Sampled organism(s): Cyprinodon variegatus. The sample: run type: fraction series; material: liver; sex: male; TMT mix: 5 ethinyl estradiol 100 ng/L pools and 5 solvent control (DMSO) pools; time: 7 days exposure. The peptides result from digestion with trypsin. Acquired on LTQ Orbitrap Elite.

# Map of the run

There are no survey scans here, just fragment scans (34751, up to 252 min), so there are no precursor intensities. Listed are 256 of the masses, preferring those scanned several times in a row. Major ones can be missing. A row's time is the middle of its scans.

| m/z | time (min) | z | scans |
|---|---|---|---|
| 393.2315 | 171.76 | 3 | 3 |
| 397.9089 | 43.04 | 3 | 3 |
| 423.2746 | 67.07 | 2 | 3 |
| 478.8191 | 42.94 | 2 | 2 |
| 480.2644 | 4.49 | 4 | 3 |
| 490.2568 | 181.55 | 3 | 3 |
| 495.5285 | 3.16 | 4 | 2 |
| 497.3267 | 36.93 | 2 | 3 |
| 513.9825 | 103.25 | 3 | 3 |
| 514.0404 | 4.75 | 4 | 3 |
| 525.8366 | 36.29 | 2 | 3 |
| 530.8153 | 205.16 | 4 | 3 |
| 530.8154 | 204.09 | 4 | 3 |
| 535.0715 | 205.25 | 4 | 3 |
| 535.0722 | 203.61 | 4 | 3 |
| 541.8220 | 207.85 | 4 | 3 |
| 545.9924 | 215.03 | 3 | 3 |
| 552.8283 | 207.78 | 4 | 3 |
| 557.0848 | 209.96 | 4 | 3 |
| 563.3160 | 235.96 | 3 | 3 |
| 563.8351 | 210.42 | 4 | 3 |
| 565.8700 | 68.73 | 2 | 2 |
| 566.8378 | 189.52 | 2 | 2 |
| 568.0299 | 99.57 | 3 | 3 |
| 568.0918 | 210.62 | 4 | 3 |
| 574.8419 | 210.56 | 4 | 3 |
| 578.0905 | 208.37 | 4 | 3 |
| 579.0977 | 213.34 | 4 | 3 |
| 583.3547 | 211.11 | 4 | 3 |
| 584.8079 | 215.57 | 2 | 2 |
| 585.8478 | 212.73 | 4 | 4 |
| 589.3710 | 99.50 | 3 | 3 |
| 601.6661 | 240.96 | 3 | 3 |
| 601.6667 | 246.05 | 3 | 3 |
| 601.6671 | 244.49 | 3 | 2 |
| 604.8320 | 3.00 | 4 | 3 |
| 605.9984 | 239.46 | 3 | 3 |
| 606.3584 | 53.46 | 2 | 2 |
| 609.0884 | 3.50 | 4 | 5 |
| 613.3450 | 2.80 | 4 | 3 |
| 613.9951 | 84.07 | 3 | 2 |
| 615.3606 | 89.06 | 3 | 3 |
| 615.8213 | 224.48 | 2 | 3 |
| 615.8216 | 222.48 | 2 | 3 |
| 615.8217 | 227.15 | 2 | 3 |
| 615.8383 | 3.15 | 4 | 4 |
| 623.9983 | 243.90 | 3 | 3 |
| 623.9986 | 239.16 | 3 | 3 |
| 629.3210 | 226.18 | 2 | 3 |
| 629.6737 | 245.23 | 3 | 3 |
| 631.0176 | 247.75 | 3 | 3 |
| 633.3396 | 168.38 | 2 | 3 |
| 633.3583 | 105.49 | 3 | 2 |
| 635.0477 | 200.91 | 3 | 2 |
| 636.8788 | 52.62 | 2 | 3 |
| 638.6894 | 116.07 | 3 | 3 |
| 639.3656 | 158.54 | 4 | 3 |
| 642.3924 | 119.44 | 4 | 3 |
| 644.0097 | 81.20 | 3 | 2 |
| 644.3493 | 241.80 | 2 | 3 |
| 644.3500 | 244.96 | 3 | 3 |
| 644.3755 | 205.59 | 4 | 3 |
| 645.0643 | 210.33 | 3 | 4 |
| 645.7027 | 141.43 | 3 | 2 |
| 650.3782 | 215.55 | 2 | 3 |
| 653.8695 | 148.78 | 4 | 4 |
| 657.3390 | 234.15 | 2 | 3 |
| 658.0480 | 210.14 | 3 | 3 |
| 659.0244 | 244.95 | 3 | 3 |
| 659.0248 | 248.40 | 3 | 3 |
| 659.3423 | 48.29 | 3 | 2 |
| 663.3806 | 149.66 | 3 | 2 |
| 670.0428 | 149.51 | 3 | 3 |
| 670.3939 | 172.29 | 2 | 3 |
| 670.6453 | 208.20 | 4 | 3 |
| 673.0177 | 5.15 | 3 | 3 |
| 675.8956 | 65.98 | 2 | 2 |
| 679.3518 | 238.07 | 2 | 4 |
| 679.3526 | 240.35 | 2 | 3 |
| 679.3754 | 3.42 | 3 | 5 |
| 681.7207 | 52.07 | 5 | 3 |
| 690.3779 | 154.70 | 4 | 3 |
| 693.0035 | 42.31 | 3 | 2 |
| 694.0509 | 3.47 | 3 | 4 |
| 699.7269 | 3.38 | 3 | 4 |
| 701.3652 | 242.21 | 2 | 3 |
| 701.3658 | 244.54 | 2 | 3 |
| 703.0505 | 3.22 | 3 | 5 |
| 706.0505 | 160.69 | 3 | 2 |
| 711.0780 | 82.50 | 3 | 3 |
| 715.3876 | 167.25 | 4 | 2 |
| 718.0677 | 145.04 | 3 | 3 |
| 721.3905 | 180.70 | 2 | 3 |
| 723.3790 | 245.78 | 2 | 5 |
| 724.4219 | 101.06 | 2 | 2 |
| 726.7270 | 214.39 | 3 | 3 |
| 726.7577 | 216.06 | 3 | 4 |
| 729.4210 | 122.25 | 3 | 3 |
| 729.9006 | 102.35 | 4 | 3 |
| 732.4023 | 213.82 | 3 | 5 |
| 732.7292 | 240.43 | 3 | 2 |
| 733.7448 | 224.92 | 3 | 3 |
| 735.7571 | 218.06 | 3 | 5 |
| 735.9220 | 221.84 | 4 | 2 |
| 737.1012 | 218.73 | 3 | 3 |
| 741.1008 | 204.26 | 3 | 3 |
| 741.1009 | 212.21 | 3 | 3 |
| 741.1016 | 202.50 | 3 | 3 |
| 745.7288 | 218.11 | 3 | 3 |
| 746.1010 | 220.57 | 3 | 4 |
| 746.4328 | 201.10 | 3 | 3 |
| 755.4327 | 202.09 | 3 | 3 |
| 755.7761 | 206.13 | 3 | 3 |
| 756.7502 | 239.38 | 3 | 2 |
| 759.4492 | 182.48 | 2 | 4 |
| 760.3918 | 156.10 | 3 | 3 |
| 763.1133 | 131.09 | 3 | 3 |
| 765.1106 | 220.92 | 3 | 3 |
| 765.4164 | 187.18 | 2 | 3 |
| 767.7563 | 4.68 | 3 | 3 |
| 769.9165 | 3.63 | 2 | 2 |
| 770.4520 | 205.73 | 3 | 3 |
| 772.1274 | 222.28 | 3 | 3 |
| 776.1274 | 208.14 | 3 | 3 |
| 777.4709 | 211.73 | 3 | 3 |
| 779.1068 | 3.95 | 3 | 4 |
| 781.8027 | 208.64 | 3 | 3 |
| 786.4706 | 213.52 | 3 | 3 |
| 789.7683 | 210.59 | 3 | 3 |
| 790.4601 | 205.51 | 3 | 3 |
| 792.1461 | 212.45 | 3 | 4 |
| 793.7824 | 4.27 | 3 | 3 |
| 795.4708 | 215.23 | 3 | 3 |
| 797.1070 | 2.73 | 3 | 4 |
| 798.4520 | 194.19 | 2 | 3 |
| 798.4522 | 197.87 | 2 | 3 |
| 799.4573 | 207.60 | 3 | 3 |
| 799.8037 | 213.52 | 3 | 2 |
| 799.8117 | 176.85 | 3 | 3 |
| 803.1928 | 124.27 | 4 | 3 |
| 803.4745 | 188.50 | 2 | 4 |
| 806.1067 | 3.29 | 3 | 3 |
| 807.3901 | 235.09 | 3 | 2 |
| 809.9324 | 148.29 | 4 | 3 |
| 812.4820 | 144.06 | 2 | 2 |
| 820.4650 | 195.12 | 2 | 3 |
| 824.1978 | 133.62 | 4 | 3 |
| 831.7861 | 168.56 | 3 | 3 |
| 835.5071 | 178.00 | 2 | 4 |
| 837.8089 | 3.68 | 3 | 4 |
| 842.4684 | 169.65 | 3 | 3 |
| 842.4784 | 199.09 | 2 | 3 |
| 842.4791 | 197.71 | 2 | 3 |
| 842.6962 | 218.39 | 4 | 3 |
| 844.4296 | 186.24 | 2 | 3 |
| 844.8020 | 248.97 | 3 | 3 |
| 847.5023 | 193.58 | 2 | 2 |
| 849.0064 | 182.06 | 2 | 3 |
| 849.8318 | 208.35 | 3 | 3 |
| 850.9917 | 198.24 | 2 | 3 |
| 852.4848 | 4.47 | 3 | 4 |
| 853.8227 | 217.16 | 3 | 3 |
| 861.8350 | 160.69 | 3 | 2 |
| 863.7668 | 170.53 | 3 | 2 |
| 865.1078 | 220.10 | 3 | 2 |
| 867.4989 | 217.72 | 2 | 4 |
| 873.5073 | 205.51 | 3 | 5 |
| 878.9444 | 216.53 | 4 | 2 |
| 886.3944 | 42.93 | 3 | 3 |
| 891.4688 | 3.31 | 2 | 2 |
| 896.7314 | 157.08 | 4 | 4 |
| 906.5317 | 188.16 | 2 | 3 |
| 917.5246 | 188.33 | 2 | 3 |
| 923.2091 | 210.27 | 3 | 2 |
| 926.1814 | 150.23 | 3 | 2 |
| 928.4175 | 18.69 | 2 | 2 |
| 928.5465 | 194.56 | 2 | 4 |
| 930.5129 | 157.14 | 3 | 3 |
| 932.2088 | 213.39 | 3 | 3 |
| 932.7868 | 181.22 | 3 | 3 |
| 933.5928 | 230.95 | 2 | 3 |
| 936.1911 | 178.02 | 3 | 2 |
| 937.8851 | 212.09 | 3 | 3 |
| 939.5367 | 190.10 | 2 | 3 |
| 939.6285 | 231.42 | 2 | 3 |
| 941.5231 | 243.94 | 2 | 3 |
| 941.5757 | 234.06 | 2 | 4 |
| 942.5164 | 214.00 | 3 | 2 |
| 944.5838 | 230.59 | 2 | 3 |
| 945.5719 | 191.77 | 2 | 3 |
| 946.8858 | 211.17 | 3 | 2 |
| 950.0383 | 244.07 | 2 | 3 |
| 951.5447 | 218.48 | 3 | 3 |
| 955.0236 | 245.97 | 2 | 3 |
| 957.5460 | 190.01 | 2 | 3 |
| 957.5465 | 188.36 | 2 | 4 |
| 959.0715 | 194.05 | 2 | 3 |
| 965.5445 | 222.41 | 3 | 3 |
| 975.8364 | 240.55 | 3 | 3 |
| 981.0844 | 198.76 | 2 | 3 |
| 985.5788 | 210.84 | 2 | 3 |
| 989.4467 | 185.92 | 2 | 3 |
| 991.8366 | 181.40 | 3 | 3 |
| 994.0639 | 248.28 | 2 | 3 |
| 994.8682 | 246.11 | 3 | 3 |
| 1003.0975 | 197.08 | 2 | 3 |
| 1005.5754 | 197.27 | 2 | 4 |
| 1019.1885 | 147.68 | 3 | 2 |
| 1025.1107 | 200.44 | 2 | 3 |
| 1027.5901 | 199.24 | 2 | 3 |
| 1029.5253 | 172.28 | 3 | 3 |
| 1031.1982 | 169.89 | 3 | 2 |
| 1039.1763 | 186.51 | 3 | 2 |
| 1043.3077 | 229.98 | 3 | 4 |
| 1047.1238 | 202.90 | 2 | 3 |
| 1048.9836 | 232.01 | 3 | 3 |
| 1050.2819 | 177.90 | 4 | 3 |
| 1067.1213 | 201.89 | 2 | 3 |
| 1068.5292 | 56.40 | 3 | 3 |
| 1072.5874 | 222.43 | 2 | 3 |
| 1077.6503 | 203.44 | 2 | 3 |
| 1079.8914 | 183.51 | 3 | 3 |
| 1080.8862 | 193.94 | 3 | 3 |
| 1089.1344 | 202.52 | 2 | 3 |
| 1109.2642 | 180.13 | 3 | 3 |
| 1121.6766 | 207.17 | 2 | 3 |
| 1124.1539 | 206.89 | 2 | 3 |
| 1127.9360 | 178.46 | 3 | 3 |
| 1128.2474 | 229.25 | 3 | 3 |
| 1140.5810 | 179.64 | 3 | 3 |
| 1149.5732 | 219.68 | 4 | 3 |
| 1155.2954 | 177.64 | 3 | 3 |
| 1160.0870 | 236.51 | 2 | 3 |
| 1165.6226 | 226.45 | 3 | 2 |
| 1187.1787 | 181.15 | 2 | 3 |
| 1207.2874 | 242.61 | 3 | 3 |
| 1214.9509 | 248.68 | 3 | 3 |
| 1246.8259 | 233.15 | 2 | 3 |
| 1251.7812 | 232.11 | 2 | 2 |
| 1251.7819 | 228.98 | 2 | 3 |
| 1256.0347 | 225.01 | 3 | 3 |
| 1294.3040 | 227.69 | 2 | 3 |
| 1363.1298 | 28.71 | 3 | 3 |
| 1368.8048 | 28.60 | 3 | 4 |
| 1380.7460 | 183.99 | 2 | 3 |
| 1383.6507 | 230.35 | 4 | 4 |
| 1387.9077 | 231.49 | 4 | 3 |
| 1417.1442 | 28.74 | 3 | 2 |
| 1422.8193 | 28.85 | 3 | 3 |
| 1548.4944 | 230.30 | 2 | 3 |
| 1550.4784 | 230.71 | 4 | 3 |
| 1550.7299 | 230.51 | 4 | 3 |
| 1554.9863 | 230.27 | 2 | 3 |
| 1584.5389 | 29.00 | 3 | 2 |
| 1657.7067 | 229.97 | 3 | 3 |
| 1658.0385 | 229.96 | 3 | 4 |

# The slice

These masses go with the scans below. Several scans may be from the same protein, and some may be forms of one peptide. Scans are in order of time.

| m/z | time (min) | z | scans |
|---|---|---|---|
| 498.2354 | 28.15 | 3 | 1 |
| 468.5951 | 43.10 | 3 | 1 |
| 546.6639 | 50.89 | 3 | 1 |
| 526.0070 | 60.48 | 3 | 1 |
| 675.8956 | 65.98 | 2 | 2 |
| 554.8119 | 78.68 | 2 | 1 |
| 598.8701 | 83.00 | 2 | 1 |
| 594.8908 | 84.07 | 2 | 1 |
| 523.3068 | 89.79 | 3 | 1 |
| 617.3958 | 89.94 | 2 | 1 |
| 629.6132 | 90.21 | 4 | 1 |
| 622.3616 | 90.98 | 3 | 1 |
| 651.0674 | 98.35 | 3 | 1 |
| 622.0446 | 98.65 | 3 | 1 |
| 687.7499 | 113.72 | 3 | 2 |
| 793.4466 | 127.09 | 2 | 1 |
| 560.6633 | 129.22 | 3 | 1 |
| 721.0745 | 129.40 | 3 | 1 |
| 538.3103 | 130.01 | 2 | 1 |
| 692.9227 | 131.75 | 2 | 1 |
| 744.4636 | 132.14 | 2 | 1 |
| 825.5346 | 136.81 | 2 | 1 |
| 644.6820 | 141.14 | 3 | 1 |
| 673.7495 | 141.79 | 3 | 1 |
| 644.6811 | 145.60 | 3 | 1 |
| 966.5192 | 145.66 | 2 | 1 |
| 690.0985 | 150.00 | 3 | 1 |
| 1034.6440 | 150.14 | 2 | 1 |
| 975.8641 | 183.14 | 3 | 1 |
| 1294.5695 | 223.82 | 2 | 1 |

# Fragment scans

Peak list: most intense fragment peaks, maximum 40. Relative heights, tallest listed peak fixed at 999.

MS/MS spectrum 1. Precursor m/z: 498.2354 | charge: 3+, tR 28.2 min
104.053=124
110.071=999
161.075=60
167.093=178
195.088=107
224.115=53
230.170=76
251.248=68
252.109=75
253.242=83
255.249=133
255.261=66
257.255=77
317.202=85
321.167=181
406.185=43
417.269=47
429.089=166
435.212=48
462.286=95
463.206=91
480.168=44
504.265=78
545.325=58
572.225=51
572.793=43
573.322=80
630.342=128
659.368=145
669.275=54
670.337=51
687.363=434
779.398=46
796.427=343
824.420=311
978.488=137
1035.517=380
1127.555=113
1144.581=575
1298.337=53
Explained peaks: 572.225 y7, 669.275 y8, 317.202 b1, 573.322 b3, 630.342 b4, 687.363 b5, 824.420 b6, 978.488 b8, 1035.517 b9, 670.337 b5-17, 417.269 a2, 545.325 a3, 659.368 a5, 796.427 a6, 167.093 int GH-28, 195.088 int GH, 252.109 int GGH, 406.185 int PGGHG, 463.206 int PGGHGG, 104.053 imm(M), 110.071 imm(H), 230.170 cleaved tag
Sequence: (tmt)-SQQGGHPGGHGGMG
Estimated confidence: 99%
Could also be: none in contention
Source protein: Heterogeneous nuclear ribonucleoprotein M (A0A3Q2DFE2)

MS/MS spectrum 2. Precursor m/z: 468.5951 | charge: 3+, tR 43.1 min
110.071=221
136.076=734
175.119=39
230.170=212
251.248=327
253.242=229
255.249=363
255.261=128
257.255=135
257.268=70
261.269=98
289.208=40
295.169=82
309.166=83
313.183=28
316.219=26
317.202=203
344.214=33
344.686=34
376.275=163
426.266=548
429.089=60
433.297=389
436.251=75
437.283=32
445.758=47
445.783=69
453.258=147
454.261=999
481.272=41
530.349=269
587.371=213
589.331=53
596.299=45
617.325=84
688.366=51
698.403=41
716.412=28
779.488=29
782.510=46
Explained peaks: 376.275 y1, 433.297 y2, 530.349 y3, 587.371 y4, 716.412 y5, 317.202 b1, 454.261 b2, 617.325 b3, 309.166 b3^2+, 688.366 b4, 344.686 b4^2+, 698.403 y5-18, 436.251 b2-18, 289.208 a1, 426.266 a2, 589.331 a3, 110.071 imm(H), 136.076 imm(Y), 230.170 cleaved tag
Sequence: (tmt)-SHYAEGPGK(tmt)
Estimated confidence: 99%
Could also be: none in contention
Source protein: Cytochrome c oxidase subunit 7C, mitochondrial (A0A3Q2EI42)

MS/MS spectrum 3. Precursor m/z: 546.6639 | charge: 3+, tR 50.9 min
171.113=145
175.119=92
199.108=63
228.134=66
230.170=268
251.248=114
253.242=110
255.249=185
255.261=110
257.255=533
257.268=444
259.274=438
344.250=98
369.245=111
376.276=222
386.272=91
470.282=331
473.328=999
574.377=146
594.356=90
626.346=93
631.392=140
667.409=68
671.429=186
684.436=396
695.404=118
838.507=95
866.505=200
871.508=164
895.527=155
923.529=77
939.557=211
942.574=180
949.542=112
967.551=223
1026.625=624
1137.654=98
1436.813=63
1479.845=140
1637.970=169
Explained peaks: 376.276 y1, 473.328 y2, 574.377 y3, 671.429 y4, 386.272 b1, 866.505 b6, 967.551 b7, 1137.654 y9-18, 594.356 b3-17, 695.404 b4-17, 949.542 b7-18, 838.507 a6, 939.557 a7, 1637.970 parent, 230.170 cleaved tag
Sequence: (tmt)-RPQTPGTPTPK(tmt)
Estimated confidence: 99%
Could also be: none in contention
Source protein: Zona pellucida sperm-binding protein 4 (A0A3Q2FKU6)

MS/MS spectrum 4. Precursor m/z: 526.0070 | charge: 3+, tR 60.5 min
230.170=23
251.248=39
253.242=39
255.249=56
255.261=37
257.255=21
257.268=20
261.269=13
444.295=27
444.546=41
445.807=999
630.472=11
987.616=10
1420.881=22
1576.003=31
Explained peaks: 987.616 b5, 630.472 a2, 1576.003 parent, 230.170 cleaved tag
Sequence: (tmt)-K(tmt)AVETVNK(tmt)
Estimated confidence: 60%
Could also be: none in contention
Source protein: Heterogeneous nuclear ribonucleoprotein M (A0A3Q2DFE2), if the peptide is right

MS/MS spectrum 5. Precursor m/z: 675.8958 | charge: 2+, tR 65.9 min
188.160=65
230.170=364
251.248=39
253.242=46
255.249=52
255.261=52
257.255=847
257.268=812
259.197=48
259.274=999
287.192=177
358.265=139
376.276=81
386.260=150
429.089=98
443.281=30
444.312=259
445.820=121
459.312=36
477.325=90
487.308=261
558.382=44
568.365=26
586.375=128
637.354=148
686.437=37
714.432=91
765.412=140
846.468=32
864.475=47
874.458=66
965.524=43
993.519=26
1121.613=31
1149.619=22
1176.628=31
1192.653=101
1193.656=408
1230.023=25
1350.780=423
Explained peaks: 376.276 y1, 477.325 y2, 637.354 y3, 765.412 y4, 864.475 y5, 965.524 y6, 287.192 b1, 386.260 b2, 487.308 b3, 586.375 b4, 714.432 b5, 874.458 b6, 846.468 y5-18, 568.365 b4-18, 259.197 a1, 358.265 a2, 459.312 a3, 558.382 a4, 686.437 a5, 1350.780 parent, 230.170 cleaved tag
Sequence: (tmt)-GVTVQC(cam)TK(tmt)
Estimated confidence: 99%
Could also be: none in contention
Source protein: Zona pellucida sperm-binding protein 4 (A0A3Q2FKU6)

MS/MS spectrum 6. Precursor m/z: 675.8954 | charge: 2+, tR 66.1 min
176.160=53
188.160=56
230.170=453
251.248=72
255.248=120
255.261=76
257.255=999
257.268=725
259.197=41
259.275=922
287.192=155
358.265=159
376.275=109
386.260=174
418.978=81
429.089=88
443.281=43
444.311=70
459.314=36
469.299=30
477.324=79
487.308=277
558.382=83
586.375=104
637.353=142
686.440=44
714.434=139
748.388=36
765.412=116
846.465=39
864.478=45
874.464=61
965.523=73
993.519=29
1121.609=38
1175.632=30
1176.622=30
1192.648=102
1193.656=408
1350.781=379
Same precursor as scan 5 and at about the same time. The peaks in common include that scan's b5, b6, y1, y2, y3, y4, y5 and y6.
Explained peaks: 376.275 y1, 477.324 y2, 637.353 y3, 765.412 y4, 864.478 y5, 965.523 y6, 287.192 b1, 386.260 b2, 487.308 b3, 586.375 b4, 714.434 b5, 874.464 b6, 748.388 y4-17, 846.465 y5-18, 469.299 b3-18, 259.197 a1, 358.265 a2, 459.314 a3, 558.382 a4, 686.440 a5, 1350.781 parent, 230.170 cleaved tag
Sequence: (tmt)-GVTVQC(cam)TK(tmt)
Estimated confidence: 99%
Could also be: none in contention
Source protein: Zona pellucida sperm-binding protein 4 (A0A3Q2FKU6)

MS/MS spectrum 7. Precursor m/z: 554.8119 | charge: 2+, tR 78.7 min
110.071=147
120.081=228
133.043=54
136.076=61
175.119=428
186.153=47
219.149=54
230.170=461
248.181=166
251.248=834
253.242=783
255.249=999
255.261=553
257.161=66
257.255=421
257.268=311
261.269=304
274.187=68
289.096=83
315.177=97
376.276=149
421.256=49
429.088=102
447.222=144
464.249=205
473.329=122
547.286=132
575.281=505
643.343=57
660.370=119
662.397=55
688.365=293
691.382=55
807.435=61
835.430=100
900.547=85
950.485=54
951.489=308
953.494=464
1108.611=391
Explained peaks: 175.119 y1, 274.187 y2, 421.256 y3, 662.397 y5, 447.222 b2, 575.281 b3, 688.365 b4, 835.430 b5, 257.161 y2-17, 547.286 a3, 660.370 a4, 807.435 a5, 1108.611 parent, 120.081 imm(F), 133.043 imm(C(cam)), 230.170 cleaved tag
Sequence: (tmt)-GC(cam)QIFVR
Estimated confidence: 98%
Could also be: none in contention
Source protein: Heterogeneous nuclear ribonucleoprotein M (A0A3Q2DFE2)

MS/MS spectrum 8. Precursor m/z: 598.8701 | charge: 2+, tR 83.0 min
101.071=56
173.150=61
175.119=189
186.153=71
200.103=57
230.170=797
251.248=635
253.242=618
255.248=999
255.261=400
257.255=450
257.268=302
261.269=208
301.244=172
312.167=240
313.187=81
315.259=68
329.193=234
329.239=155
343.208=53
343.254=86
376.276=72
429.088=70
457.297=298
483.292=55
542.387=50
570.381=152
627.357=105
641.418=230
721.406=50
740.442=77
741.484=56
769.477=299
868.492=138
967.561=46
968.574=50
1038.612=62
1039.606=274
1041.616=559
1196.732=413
Explained peaks: 175.119 y1, 329.193 y3, 627.357 y6, 740.442 y7, 868.492 y8, 329.239 b1, 457.297 b2, 570.381 b3, 641.418 b4, 769.477 b5, 312.167 y3-17, 301.244 a1, 542.387 a3, 741.484 a5, 1196.732 parent, 313.187 int QIA, 101.071 imm(Q), 230.170 cleaved tag
Sequence: (tmt)-VQIAQVPGR
Estimated confidence: 99%
Could also be: none in contention
Source protein: Putative hydroxypyruvate isomerase (A0A3Q2DPR6)

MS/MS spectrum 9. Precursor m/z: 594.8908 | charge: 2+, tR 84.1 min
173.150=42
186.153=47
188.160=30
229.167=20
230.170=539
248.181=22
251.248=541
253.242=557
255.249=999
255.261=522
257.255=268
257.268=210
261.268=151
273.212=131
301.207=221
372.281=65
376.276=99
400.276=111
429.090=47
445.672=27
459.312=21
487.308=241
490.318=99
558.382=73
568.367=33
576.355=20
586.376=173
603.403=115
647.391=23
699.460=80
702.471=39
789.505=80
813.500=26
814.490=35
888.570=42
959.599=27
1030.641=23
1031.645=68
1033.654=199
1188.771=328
Explained peaks: 376.276 y1, 490.318 y2, 603.403 y3, 702.471 y4, 789.505 y5, 888.570 y6, 301.207 b1, 400.276 b2, 487.308 b3, 586.376 b4, 699.460 b5, 813.500 b6, 568.367 b4-18, 273.212 a1, 372.281 a2, 459.312 a3, 558.382 a4, 1188.771 parent, 230.170 cleaved tag
Sequence: (tmt)-AVSVINK(tmt)
Estimated confidence: 99%
Could also be: none in contention
Source protein: Arylsulfatase B (A0A3Q2CYZ2)

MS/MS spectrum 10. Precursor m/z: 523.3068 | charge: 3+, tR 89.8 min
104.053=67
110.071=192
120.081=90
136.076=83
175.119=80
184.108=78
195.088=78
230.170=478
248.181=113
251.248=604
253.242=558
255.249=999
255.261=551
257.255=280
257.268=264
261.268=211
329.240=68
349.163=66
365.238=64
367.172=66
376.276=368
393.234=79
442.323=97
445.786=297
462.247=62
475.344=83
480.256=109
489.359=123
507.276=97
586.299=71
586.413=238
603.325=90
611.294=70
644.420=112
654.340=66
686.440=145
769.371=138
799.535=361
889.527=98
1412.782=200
Explained peaks: 376.276 y1, 489.359 y2, 586.413 y3, 799.535 y5, 393.234 b1, 507.276 b2, 654.340 b3, 769.371 b4, 365.238 a1, 120.081 imm(F), 136.076 imm(Y), 230.170 cleaved tag
Sequence: (tmt)-YNFN(deam)GRPLK(tmt)
Estimated confidence: 99%
Could also be: none in contention
Source protein: Heterogeneous nuclear ribonucleoprotein M (A0A3Q2DFE2)

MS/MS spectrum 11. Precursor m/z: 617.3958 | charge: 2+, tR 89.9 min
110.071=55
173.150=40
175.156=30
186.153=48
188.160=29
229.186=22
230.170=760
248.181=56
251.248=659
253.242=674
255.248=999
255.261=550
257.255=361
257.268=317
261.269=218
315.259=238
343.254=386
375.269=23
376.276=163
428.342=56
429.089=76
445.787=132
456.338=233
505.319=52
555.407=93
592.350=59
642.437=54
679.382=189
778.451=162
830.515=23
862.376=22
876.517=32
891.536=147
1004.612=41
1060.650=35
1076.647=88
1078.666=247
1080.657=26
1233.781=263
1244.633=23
Explained peaks: 376.276 y1, 505.319 y2, 592.350 y3, 679.382 y4, 778.451 y5, 891.536 y6, 343.254 b1, 456.338 b2, 555.407 b3, 642.437 b4, 315.259 a1, 428.342 a2, 1233.781 parent, 230.170 cleaved tag
Sequence: (tmt)-LIVSSEK(tmt)
Estimated confidence: 99%
Could also be: none in contention
Source protein: Na(+)/H(+) exchange regulatory cofactor NHE-RF1 (NHERF1, A0A3Q2FX84)

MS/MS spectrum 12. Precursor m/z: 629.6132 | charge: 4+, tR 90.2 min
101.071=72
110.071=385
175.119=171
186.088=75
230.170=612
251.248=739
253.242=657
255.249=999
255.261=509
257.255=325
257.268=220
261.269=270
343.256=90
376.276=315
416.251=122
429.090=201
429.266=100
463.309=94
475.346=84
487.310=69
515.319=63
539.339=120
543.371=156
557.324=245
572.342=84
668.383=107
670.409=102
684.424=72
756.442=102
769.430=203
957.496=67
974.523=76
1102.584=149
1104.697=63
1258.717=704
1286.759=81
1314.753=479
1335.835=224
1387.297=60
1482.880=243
Explained peaks: 376.276 y1, 539.339 y2, 668.383 y3, 769.430 y4, 416.251 b1, 515.319 b2, 572.342 b3, 957.496 b6, 1314.753 b7, 1286.759 a7, 101.071 imm(Q), 110.071 imm(H), 230.170 cleaved tag
Sequence: (tmt)-WVGQQEK(tmt)PVHVTEYK(tmt)
Estimated confidence: 99%
Could also be: none in contention
Source protein: Phosphatidylcholine-sterol acyltransferase (A0A3Q2DB52)

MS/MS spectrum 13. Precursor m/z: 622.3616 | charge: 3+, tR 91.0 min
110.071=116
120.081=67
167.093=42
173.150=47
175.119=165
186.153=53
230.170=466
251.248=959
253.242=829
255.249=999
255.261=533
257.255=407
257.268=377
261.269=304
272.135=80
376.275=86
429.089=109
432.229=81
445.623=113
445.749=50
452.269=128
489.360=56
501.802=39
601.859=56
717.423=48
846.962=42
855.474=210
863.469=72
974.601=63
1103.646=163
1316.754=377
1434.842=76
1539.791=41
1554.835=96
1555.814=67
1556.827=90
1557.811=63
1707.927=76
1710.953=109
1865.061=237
Explained peaks: 175.119 y1, 863.469 y7, 717.423 y10^2+, 432.229 b2, 452.269 b4^2+, 501.802 b5^2+, 1103.646 b6, 601.859 b7^2+, 1316.754 b8, 272.135 y2-17, 1865.061 parent, 120.081 imm(F), 230.170 cleaved tag
Sequence: (tmt)-SDNK(tmt)VTVNFINR
Estimated confidence: 99%
Could also be: none in contention
Source protein: Ferredoxin 1 (A0A3Q2DVT0)

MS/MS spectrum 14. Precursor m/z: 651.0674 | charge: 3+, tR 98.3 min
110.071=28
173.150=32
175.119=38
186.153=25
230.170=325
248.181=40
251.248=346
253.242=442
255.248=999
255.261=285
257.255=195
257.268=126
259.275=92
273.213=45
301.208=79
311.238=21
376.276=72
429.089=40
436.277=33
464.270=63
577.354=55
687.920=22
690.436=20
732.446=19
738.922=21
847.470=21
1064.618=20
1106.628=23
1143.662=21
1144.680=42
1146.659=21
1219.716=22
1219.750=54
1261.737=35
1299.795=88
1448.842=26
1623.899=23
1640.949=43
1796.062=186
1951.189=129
Explained peaks: 376.276 y1, 732.446 y4, 847.470 y5, 1261.737 y7, 687.920 y8^2+, 301.208 b1, 464.270 b2, 577.354 b3, 690.436 b4, 1219.750 b7, 738.922 b9^2+, 273.213 a1, 436.277 a2, 1951.189 parent, 230.170 cleaved tag
Sequence: (tmt)-AYLLGK(tmt)DEQVK(tmt)
Estimated confidence: 90%
Could also be: none in contention
Source protein: Protein ref(2)P (A0A3Q2DQV2)

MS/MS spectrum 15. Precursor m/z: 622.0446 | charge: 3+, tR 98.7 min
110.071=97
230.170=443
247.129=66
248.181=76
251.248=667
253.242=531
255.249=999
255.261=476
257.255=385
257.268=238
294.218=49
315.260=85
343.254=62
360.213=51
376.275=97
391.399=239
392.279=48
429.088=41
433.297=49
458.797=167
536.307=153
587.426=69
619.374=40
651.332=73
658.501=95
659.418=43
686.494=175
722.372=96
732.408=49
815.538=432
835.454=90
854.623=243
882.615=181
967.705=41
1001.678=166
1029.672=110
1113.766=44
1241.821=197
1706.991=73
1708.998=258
Explained peaks: 376.275 y1, 536.307 y2, 651.332 y3, 722.372 y4, 835.454 y5, 343.254 b1, 815.538 b3, 458.797 b4^2+, 1029.672 b5, 315.260 a1, 1001.678 a5, 230.170 cleaved tag
Sequence: (tmt)-IK(tmt)DTIIADC(cam)K(tmt)
Estimated confidence: 99%
Could also be: none in contention
Source protein: Syntaxin binding protein 3 (A0A3Q2E4Y2)

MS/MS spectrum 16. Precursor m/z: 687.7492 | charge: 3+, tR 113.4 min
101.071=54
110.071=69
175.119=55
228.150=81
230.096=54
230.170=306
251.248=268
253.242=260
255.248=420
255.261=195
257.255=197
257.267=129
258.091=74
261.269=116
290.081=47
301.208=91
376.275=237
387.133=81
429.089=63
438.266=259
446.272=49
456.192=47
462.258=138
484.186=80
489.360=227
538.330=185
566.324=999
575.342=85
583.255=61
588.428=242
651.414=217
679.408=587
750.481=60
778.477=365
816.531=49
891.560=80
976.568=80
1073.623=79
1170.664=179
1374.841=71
Explained peaks: 376.275 y1, 489.360 y2, 588.428 y3, 816.531 y5, 976.568 y6, 1073.623 y7, 1170.664 y8, 301.208 b1, 438.266 b2, 566.324 b3, 679.408 b4, 778.477 b5, 891.560 b6, 538.330 a3, 651.414 a4, 750.481 a5, 230.096 int PC(cam)-28, 258.091 int PC(cam), 290.081 int C(cam)E, 387.133 int PC(cam)E, 484.186 int PPC(cam)E, 583.255 int PPC(cam)EV, 101.071 imm(Q), 110.071 imm(H), 230.170 cleaved tag
Sequence: (tmt)-AHQLVLPPC(cam)EVVIK(tmt)
Estimated confidence: 99%
Could also be: none in contention
Source protein: Family with sequence similarity 120 member C (A0A3Q2CRZ1)

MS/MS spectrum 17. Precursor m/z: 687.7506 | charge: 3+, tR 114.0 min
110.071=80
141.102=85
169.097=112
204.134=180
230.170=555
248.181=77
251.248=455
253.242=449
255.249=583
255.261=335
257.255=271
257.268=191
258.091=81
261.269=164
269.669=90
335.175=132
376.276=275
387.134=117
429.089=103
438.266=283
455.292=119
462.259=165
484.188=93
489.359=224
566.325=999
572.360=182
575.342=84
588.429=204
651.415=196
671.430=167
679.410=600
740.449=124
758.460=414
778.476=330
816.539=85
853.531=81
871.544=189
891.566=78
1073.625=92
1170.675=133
The same precursor as scan 16. Shared peaks include scan 16's b5, b6, y1, y2, y3, y5, y7 and y8.
Explained peaks: 376.276 y1, 489.359 y2, 588.429 y3, 816.539 y5, 1073.625 y7, 1170.675 y8, 438.266 b2, 566.325 b3, 679.410 b4, 778.476 b5, 891.566 b6, 651.415 a4, 387.134 int PC(cam)E, 484.188 int PPC(cam)E, 110.071 imm(H), 230.170 cleaved tag
Sequence: (tmt)-AHQLVLPPC(cam)EVVIK(tmt)
Estimated confidence: 99%
Could also be: none in contention
Source protein: Family with sequence similarity 120 member C (A0A3Q2CRZ1)

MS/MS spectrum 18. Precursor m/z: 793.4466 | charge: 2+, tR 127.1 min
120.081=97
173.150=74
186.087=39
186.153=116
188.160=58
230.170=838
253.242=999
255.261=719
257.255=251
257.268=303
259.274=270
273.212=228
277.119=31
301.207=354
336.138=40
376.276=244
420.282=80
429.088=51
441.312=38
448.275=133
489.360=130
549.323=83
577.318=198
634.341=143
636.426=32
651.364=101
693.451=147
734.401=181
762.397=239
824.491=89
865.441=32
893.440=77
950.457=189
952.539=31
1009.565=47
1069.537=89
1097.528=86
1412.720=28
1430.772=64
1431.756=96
Explained peaks: 376.276 y1, 489.360 y2, 636.426 y3, 693.451 y4, 824.491 y5, 952.539 y6, 1009.565 y7, 301.207 b1, 448.275 b2, 577.318 b3, 634.341 b4, 762.397 b5, 893.440 b6, 950.457 b7, 1097.528 b8, 273.212 a1, 420.282 a2, 549.323 a3, 734.401 a5, 865.441 a6, 1069.537 a8, 336.138 int MGF, 120.081 imm(F), 230.170 cleaved tag
Sequence: (tmt)-AFEGQMGFIK(tmt)
Estimated confidence: 99%
Could also be: none in contention
Source protein: C3/C5 convertase (A0A3Q2CA44)

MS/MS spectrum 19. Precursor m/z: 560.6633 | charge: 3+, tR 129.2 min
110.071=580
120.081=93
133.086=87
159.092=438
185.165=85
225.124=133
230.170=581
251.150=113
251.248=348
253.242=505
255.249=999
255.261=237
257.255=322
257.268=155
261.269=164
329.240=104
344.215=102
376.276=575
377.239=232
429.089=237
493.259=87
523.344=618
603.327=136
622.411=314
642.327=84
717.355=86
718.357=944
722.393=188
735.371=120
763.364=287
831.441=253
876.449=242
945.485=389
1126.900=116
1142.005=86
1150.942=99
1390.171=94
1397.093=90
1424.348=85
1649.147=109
Explained peaks: 376.276 y1, 523.344 y2, 622.411 y3, 344.215 b1, 603.327 b4, 718.357 b5, 831.441 b6, 945.485 b7, 120.081 imm(F), 230.170 cleaved tag
Sequence: (tmt)-NTGTDLNLVFK(tmt)
Estimated confidence: 99%
Could also be: none in contention
Source protein: C3/C5 convertase (A0A3Q2CA44)

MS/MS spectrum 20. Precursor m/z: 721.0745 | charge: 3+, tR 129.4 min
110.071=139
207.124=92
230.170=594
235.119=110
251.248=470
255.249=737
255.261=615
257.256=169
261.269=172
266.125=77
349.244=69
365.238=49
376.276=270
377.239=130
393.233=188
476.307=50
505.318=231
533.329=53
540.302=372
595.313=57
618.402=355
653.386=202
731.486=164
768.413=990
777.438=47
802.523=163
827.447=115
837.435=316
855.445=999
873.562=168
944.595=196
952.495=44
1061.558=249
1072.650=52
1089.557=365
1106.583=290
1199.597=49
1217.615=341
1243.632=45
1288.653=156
Explained peaks: 376.276 y1, 505.318 y2, 618.402 y3, 731.486 y4, 802.523 y5, 873.562 y6, 944.595 y7, 1072.650 y8, 393.233 b1, 540.302 b2, 653.386 b3, 768.413 b4, 855.445 b5, 952.495 b6, 1089.557 b7, 1217.615 b8, 1288.653 b9, 837.435 b5-18, 1199.597 b8-18, 365.238 a1, 827.447 a5, 1061.558 a7, 207.124 int PH-28, 235.119 int PH, 266.125 int HQ, 110.071 imm(H), 230.170 cleaved tag
Sequence: (tmt)-YFLDSPHQAAAILEK(tmt)
Estimated confidence: 99%
Could also be: none in contention
Source protein: Putative hydroxypyruvate isomerase (A0A3Q2DPR6)

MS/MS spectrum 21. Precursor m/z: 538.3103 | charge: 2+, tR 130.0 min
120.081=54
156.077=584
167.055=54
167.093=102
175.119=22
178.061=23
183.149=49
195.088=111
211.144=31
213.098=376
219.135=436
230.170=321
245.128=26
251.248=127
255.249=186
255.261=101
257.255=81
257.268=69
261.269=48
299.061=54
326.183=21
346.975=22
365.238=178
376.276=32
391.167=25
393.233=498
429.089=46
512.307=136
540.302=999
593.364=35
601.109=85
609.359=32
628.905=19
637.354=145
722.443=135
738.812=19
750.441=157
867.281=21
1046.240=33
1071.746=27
Explained peaks: 156.077 y1, 213.098 y2, 326.183 y3, 393.233 b1, 540.302 b2, 637.354 b3, 750.441 b4, 195.088 y2-18, 365.238 a1, 512.307 a2, 609.359 a3, 722.443 a4, 183.149 int PI-28, 211.144 int PI, 245.128 int FP, 120.081 imm(F), 230.170 cleaved tag
Sequence: (tmt)-YFPIIGH
Estimated confidence: 99%
Could also be: none in contention
Source protein: Putative hydroxypyruvate isomerase (A0A3Q2DPR6)

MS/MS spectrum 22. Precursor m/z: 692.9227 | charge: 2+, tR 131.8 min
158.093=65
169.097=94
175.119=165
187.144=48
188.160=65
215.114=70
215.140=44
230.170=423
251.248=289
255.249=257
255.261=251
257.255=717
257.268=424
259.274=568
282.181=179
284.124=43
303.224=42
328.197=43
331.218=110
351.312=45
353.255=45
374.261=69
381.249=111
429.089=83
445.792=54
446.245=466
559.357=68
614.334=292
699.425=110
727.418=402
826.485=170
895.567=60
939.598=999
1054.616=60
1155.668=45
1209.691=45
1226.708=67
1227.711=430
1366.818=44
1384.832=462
Explained peaks: 175.119 y1, 559.357 y5, 939.598 y9, 1054.616 y10, 331.218 b1, 446.245 b2, 614.334 b4, 727.418 b5, 826.485 b6, 158.093 y1-17, 215.114 y2-17, 328.197 y3-17, 303.224 a1, 699.425 a5, 1384.832 parent, 282.181 int PAL, 284.124 int DPA, 381.249 int PALV, 230.170 cleaved tag
Sequence: (tmt)-TDPALVLTLGR
Estimated confidence: 99%
Could also be: none in contention
Source protein: Zona pellucida sperm-binding protein 4 (A0A3Q2FKU6)

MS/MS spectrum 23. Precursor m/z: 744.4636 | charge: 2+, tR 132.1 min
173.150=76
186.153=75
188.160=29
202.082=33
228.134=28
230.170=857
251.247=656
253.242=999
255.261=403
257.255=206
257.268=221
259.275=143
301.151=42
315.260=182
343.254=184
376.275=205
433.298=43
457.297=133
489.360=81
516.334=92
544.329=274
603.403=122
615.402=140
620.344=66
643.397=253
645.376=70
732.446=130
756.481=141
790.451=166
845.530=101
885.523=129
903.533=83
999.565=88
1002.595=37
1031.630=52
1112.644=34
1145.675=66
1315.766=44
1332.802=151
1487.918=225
Explained peaks: 376.275 y1, 489.360 y2, 603.403 y3, 732.446 y4, 845.530 y5, 1031.630 y7, 1145.675 y8, 343.254 b1, 457.297 b2, 544.329 b3, 643.397 b4, 756.481 b5, 885.523 b6, 999.565 b7, 1112.644 b8, 315.260 a1, 516.334 a3, 615.402 a4, 1487.918 parent, 301.151 int NSV, 230.170 cleaved tag
Sequence: (tmt)-LNSVIENLK(tmt)
Estimated confidence: 99%
Could also be: none in contention
Source protein: C3/C5 convertase (A0A3Q2CA44)

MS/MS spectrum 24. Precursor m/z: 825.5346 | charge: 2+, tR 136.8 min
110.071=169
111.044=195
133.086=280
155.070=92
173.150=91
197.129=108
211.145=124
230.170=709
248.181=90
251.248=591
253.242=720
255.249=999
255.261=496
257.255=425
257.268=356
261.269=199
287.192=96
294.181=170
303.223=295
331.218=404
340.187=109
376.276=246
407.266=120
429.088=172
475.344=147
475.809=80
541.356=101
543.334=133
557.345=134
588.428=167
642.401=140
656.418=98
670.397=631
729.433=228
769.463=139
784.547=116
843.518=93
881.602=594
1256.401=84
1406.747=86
Explained peaks: 376.276 y1, 475.344 y2, 588.428 y3, 784.547 y5, 881.602 y6, 331.218 b1, 541.356 b3, 670.397 b4, 769.463 b5, 303.223 a1, 642.401 a4, 294.181 int VPP, 340.187 int PLE, 407.266 int PPVI, 230.170 cleaved tag
Sequence: (tmt)-TPLEVPPVIVK(tmt)
Estimated confidence: 99%
Could also be: none in contention
Source protein: Family with sequence similarity 120 member C (A0A3Q2CRZ1)

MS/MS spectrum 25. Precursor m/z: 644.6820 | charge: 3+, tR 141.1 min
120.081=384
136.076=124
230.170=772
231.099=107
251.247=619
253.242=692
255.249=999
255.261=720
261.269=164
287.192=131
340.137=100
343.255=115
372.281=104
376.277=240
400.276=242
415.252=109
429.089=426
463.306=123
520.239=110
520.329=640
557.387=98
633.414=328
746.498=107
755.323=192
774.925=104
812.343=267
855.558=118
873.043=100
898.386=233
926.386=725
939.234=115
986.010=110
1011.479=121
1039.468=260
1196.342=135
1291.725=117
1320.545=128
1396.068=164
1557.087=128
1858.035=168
Explained peaks: 376.277 y1, 463.306 y2, 520.329 y3, 633.414 y4, 746.498 y5, 755.323 b4, 812.343 b5, 926.386 b6, 1039.468 b7, 898.386 a6, 1011.479 a7, 120.081 imm(F), 136.076 imm(Y), 230.170 cleaved tag
Sequence: (tmt)-YSC(cam)N(deam)GNLFLIGSK(tmt)
Estimated confidence: 95%
Could also be: none in contention
Source protein: C3/C5 convertase (A0A3Q2CA44)

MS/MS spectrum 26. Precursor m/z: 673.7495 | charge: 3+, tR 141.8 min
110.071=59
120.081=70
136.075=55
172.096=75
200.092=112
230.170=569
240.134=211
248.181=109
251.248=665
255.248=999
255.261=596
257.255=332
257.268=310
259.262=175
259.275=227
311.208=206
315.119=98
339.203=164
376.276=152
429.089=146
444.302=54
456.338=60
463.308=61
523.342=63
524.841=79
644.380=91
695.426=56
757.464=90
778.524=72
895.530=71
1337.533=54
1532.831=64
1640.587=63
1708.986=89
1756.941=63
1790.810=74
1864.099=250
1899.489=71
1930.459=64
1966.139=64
Explained peaks: 376.276 y1, 463.308 y2, 524.841 y5^2+, 444.302 b2, 644.380 b4, 757.464 b5, 230.170 cleaved tag
Sequence: (tmt)-TLAELVDDK(tmt)LSK(tmt)
Estimated confidence: 90%
Could also be: none in contention
Source protein: Syntaxin binding protein 3 (A0A3Q2E4Y2)

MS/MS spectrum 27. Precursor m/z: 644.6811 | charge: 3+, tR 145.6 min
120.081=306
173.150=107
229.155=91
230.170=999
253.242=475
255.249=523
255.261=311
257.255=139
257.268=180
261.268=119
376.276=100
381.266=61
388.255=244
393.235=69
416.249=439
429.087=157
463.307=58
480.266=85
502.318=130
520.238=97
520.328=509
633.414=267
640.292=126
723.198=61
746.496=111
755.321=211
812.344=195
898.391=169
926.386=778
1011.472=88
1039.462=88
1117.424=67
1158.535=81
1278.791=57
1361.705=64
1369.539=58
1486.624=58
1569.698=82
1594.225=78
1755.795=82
Same precursor as scan 25, but 4 min later. Recurring here: that scan's b5, b6, b7, y1, y2, y3, y4 and y5.
Explained peaks: 376.276 y1, 463.307 y2, 520.328 y3, 633.414 y4, 746.496 y5, 393.235 b1, 480.266 b2, 640.292 b3, 755.321 b4, 812.344 b5, 926.386 b6, 1039.462 b7, 502.318 y3-18, 898.391 a6, 1011.472 a7, 120.081 imm(F), 230.170 cleaved tag
Sequence: (tmt)-YSC(cam)N(deam)GNLFLIGSK(tmt)
Estimated confidence: 99%
Could also be: none in contention
Source protein: C3/C5 convertase (A0A3Q2CA44)

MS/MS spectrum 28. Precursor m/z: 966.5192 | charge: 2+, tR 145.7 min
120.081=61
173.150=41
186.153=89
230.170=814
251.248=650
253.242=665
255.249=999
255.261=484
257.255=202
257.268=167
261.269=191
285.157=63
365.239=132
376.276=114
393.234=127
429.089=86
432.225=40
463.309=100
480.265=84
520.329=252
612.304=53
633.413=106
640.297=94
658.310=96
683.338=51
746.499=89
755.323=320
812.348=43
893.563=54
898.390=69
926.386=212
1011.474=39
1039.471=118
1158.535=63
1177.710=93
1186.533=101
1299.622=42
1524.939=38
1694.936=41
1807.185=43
Same neutral mass as scan 25, at another charge, but 5 min later. Shared peaks include that scan's b5, b6, b7, y1, y2, y3, y4 and y5.
Explained peaks: 376.276 y1, 463.309 y2, 520.329 y3, 633.413 y4, 746.499 y5, 893.563 y6, 1177.710 y9, 393.234 b1, 480.265 b2, 640.297 b3, 755.323 b4, 812.348 b5, 926.386 b6, 1039.471 b7, 1186.533 b8, 1299.622 b9, 365.239 a1, 612.304 a3, 898.390 a6, 1011.474 a7, 285.157 int GNL, 432.225 int GNLF, 120.081 imm(F), 230.170 cleaved tag
Sequence: (tmt)-YSC(cam)N(deam)GNLFLIGSK(tmt)
Estimated confidence: 99%
Could also be: none in contention
Source protein: C3/C5 convertase (A0A3Q2CA44)

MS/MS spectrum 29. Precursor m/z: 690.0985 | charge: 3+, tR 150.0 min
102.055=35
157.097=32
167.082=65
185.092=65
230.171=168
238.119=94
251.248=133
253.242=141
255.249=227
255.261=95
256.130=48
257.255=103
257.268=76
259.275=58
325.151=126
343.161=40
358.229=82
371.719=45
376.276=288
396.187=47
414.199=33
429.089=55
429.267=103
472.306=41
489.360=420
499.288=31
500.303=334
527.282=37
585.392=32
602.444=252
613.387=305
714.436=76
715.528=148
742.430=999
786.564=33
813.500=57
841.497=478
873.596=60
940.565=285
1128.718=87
Explained peaks: 376.276 y1, 489.360 y2, 602.444 y3, 715.528 y4, 786.564 y5, 873.596 y6, 1128.718 y9, 358.229 b1, 429.267 b2, 500.303 b3, 613.387 b4, 742.430 b5, 841.497 b6, 940.565 b7, 472.306 a3, 585.392 a4, 714.436 a5, 813.500 a6, 157.097 int PS-28, 167.082 int PS-18, 185.092 int PS, 238.119 int PSA-18, 256.130 int PSA, 343.161 int PSAS, 414.199 int PSASA, 527.282 int PSASAL, 102.055 imm(E), 230.171 cleaved tag
Sequence: (tmt)-QAAIEVVPSASALIIK(tmt)
Estimated confidence: 99%
Could also be: none in contention
Source protein: Large ribosomal subunit protein uL11 (A0A3Q2EJW1)

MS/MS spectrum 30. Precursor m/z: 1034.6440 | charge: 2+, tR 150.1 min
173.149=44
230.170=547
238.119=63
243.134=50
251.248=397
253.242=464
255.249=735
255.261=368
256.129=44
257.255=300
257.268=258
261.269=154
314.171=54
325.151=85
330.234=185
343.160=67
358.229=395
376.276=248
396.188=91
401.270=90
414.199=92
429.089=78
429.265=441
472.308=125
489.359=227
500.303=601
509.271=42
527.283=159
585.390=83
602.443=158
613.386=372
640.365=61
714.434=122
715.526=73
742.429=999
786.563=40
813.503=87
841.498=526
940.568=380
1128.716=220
Same neutral mass as scan 29, in a different charge state and at about the same time. Recurring here: that scan's b6, b7, y1, y2, y3, y4, y5 and y9.
Explained peaks: 376.276 y1, 489.359 y2, 602.443 y3, 715.526 y4, 786.563 y5, 1128.716 y9, 358.229 b1, 429.265 b2, 500.303 b3, 613.386 b4, 742.429 b5, 841.498 b6, 940.568 b7, 330.234 a1, 401.270 a2, 472.308 a3, 585.390 a4, 714.434 a5, 813.503 a6, 238.119 int PSA-18, 243.134 int IE, 256.129 int PSA, 314.171 int AIE, 343.160 int PSAS, 414.199 int PSASA, 527.283 int PSASAL, 230.170 cleaved tag
Sequence: (tmt)-QAAIEVVPSASALIIK(tmt)
Estimated confidence: 99%
Could also be: none in contention
Source protein: Large ribosomal subunit protein uL11 (A0A3Q2EJW1)

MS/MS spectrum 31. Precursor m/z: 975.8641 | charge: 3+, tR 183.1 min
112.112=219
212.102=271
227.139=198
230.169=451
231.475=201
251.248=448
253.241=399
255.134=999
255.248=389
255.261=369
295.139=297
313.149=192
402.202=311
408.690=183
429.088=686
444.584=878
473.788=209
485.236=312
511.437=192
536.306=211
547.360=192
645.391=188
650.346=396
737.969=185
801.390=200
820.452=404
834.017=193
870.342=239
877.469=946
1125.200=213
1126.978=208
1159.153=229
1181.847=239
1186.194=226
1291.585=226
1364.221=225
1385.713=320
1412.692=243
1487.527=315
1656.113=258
Explained peaks: nothing assigned
Sequence: unknown

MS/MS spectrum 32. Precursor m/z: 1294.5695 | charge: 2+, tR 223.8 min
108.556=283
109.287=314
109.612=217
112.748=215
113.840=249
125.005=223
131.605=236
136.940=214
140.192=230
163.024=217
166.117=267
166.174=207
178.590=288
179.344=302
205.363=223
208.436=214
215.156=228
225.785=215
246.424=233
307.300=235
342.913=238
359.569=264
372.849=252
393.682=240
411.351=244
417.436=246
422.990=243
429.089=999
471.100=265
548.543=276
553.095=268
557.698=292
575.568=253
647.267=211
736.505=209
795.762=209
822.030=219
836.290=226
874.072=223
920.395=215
Explained peaks: nothing assigned
Sequence: no reliable match

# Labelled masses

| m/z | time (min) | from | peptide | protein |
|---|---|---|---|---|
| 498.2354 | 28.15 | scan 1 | (tmt)-SQQGGHPGGHGGMG | Heterogeneous nuclear ribonucleoprotein M (A0A3Q2DFE2) |
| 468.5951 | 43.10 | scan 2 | (tmt)-SHYAEGPGK(tmt) | Cytochrome c oxidase subunit 7C, mitochondrial (A0A3Q2EI42) |
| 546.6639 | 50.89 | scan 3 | (tmt)-RPQTPGTPTPK(tmt) | Zona pellucida sperm-binding protein 4 (A0A3Q2FKU6) |
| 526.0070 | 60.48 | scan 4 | (tmt)-K(tmt)AVETVNK(tmt) (uncertain) | Heterogeneous nuclear ribonucleoprotein M (A0A3Q2DFE2), if the peptide is right |
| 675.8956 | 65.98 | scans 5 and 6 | (tmt)-GVTVQC(cam)TK(tmt) | Zona pellucida sperm-binding protein 4 (A0A3Q2FKU6) |
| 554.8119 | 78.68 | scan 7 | (tmt)-GC(cam)QIFVR | Heterogeneous nuclear ribonucleoprotein M (A0A3Q2DFE2) |
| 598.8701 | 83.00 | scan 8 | (tmt)-VQIAQVPGR | Putative hydroxypyruvate isomerase (A0A3Q2DPR6) |
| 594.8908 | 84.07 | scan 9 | (tmt)-AVSVINK(tmt) | Arylsulfatase B (A0A3Q2CYZ2) |
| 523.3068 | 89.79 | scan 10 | (tmt)-YNFN(deam)GRPLK(tmt) | Heterogeneous nuclear ribonucleoprotein M (A0A3Q2DFE2) |
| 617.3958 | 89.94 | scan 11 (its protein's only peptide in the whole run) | (tmt)-LIVSSEK(tmt) | NHERF1 (rests on one peptide) |
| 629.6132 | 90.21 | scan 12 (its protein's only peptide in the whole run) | (tmt)-WVGQQEK(tmt)PVHVTEYK(tmt) | Phosphatidylcholine-sterol acyltransferase (A0A3Q2DB52) (rests on one peptide) |
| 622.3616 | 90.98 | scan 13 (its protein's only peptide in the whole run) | (tmt)-SDNK(tmt)VTVNFINR | Ferredoxin 1 (A0A3Q2DVT0) (rests on one peptide) |
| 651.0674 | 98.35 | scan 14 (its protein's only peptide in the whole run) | (tmt)-AYLLGK(tmt)DEQVK(tmt) | Protein ref(2)P (A0A3Q2DQV2) (rests on one peptide) |
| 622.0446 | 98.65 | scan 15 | (tmt)-IK(tmt)DTIIADC(cam)K(tmt) | Syntaxin binding protein 3 (A0A3Q2E4Y2) |
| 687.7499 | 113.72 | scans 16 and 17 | (tmt)-AHQLVLPPC(cam)EVVIK(tmt) | Family with sequence similarity 120 member C (A0A3Q2CRZ1) |
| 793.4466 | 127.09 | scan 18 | (tmt)-AFEGQMGFIK(tmt) | C3/C5 convertase (A0A3Q2CA44) |
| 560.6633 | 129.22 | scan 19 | (tmt)-NTGTDLNLVFK(tmt) | C3/C5 convertase (A0A3Q2CA44) |
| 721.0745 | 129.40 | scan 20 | (tmt)-YFLDSPHQAAAILEK(tmt) | Putative hydroxypyruvate isomerase (A0A3Q2DPR6) |
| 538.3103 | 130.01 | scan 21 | (tmt)-YFPIIGH | Putative hydroxypyruvate isomerase (A0A3Q2DPR6) |
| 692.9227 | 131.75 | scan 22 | (tmt)-TDPALVLTLGR | Zona pellucida sperm-binding protein 4 (A0A3Q2FKU6) |
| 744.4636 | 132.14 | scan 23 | (tmt)-LNSVIENLK(tmt) | C3/C5 convertase (A0A3Q2CA44) |
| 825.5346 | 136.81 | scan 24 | (tmt)-TPLEVPPVIVK(tmt) | Family with sequence similarity 120 member C (A0A3Q2CRZ1) |
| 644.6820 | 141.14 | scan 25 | (tmt)-YSC(cam)N(deam)GNLFLIGSK(tmt) | C3/C5 convertase (A0A3Q2CA44) |
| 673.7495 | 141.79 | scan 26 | (tmt)-TLAELVDDK(tmt)LSK(tmt) | Syntaxin binding protein 3 (A0A3Q2E4Y2) |
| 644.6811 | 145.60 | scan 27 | (tmt)-YSC(cam)N(deam)GNLFLIGSK(tmt) | C3/C5 convertase (A0A3Q2CA44) |
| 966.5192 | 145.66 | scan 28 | (tmt)-YSC(cam)N(deam)GNLFLIGSK(tmt) | C3/C5 convertase (A0A3Q2CA44) |
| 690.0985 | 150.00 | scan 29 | (tmt)-QAAIEVVPSASALIIK(tmt) | Large ribosomal subunit protein uL11 (A0A3Q2EJW1) |
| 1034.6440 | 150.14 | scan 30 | (tmt)-QAAIEVVPSASALIIK(tmt) | Large ribosomal subunit protein uL11 (A0A3Q2EJW1) |
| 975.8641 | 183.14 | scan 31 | unknown | - |
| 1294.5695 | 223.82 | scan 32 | unknown | - |

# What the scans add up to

- Scans 1, 7 and 10: 3 peptides of Heterogeneous nuclear ribonucleoprotein M (A0A3Q2DFE2). These scans cover residues 124-132, 149-162 and 611-617 of its 689 residues. Scan 4 may belong here too.
- Scans 3, 5, 6 and 22: 3 peptides of Zona pellucida sperm-binding protein 4 (A0A3Q2FKU6). These scans cover residues 135-145, 184-191 and 365-375 of its 498 residues.
- Scans 8, 20 and 21: 3 peptides of Putative hydroxypyruvate isomerase (A0A3Q2DPR6). These scans cover residues 161-175 and 204-219 of its 269 residues.
- Scans 15 and 26: 2 peptides of Syntaxin binding protein 3 (A0A3Q2E4Y2). These scans cover residues 17-26 and 201-212 of its 592 residues.
- Scans 16, 17 and 24: 2 peptides of Family with sequence similarity 120 member C (A0A3Q2CRZ1). These scans cover residues 285-298 and 612-622 of its 1033 residues.
- Scans 18, 19, 23, 25, 27 and 28: 4 peptides of C3/C5 convertase (A0A3Q2CA44). These scans cover residues 179-191, 320-328 and 336-356 of its 760 residues.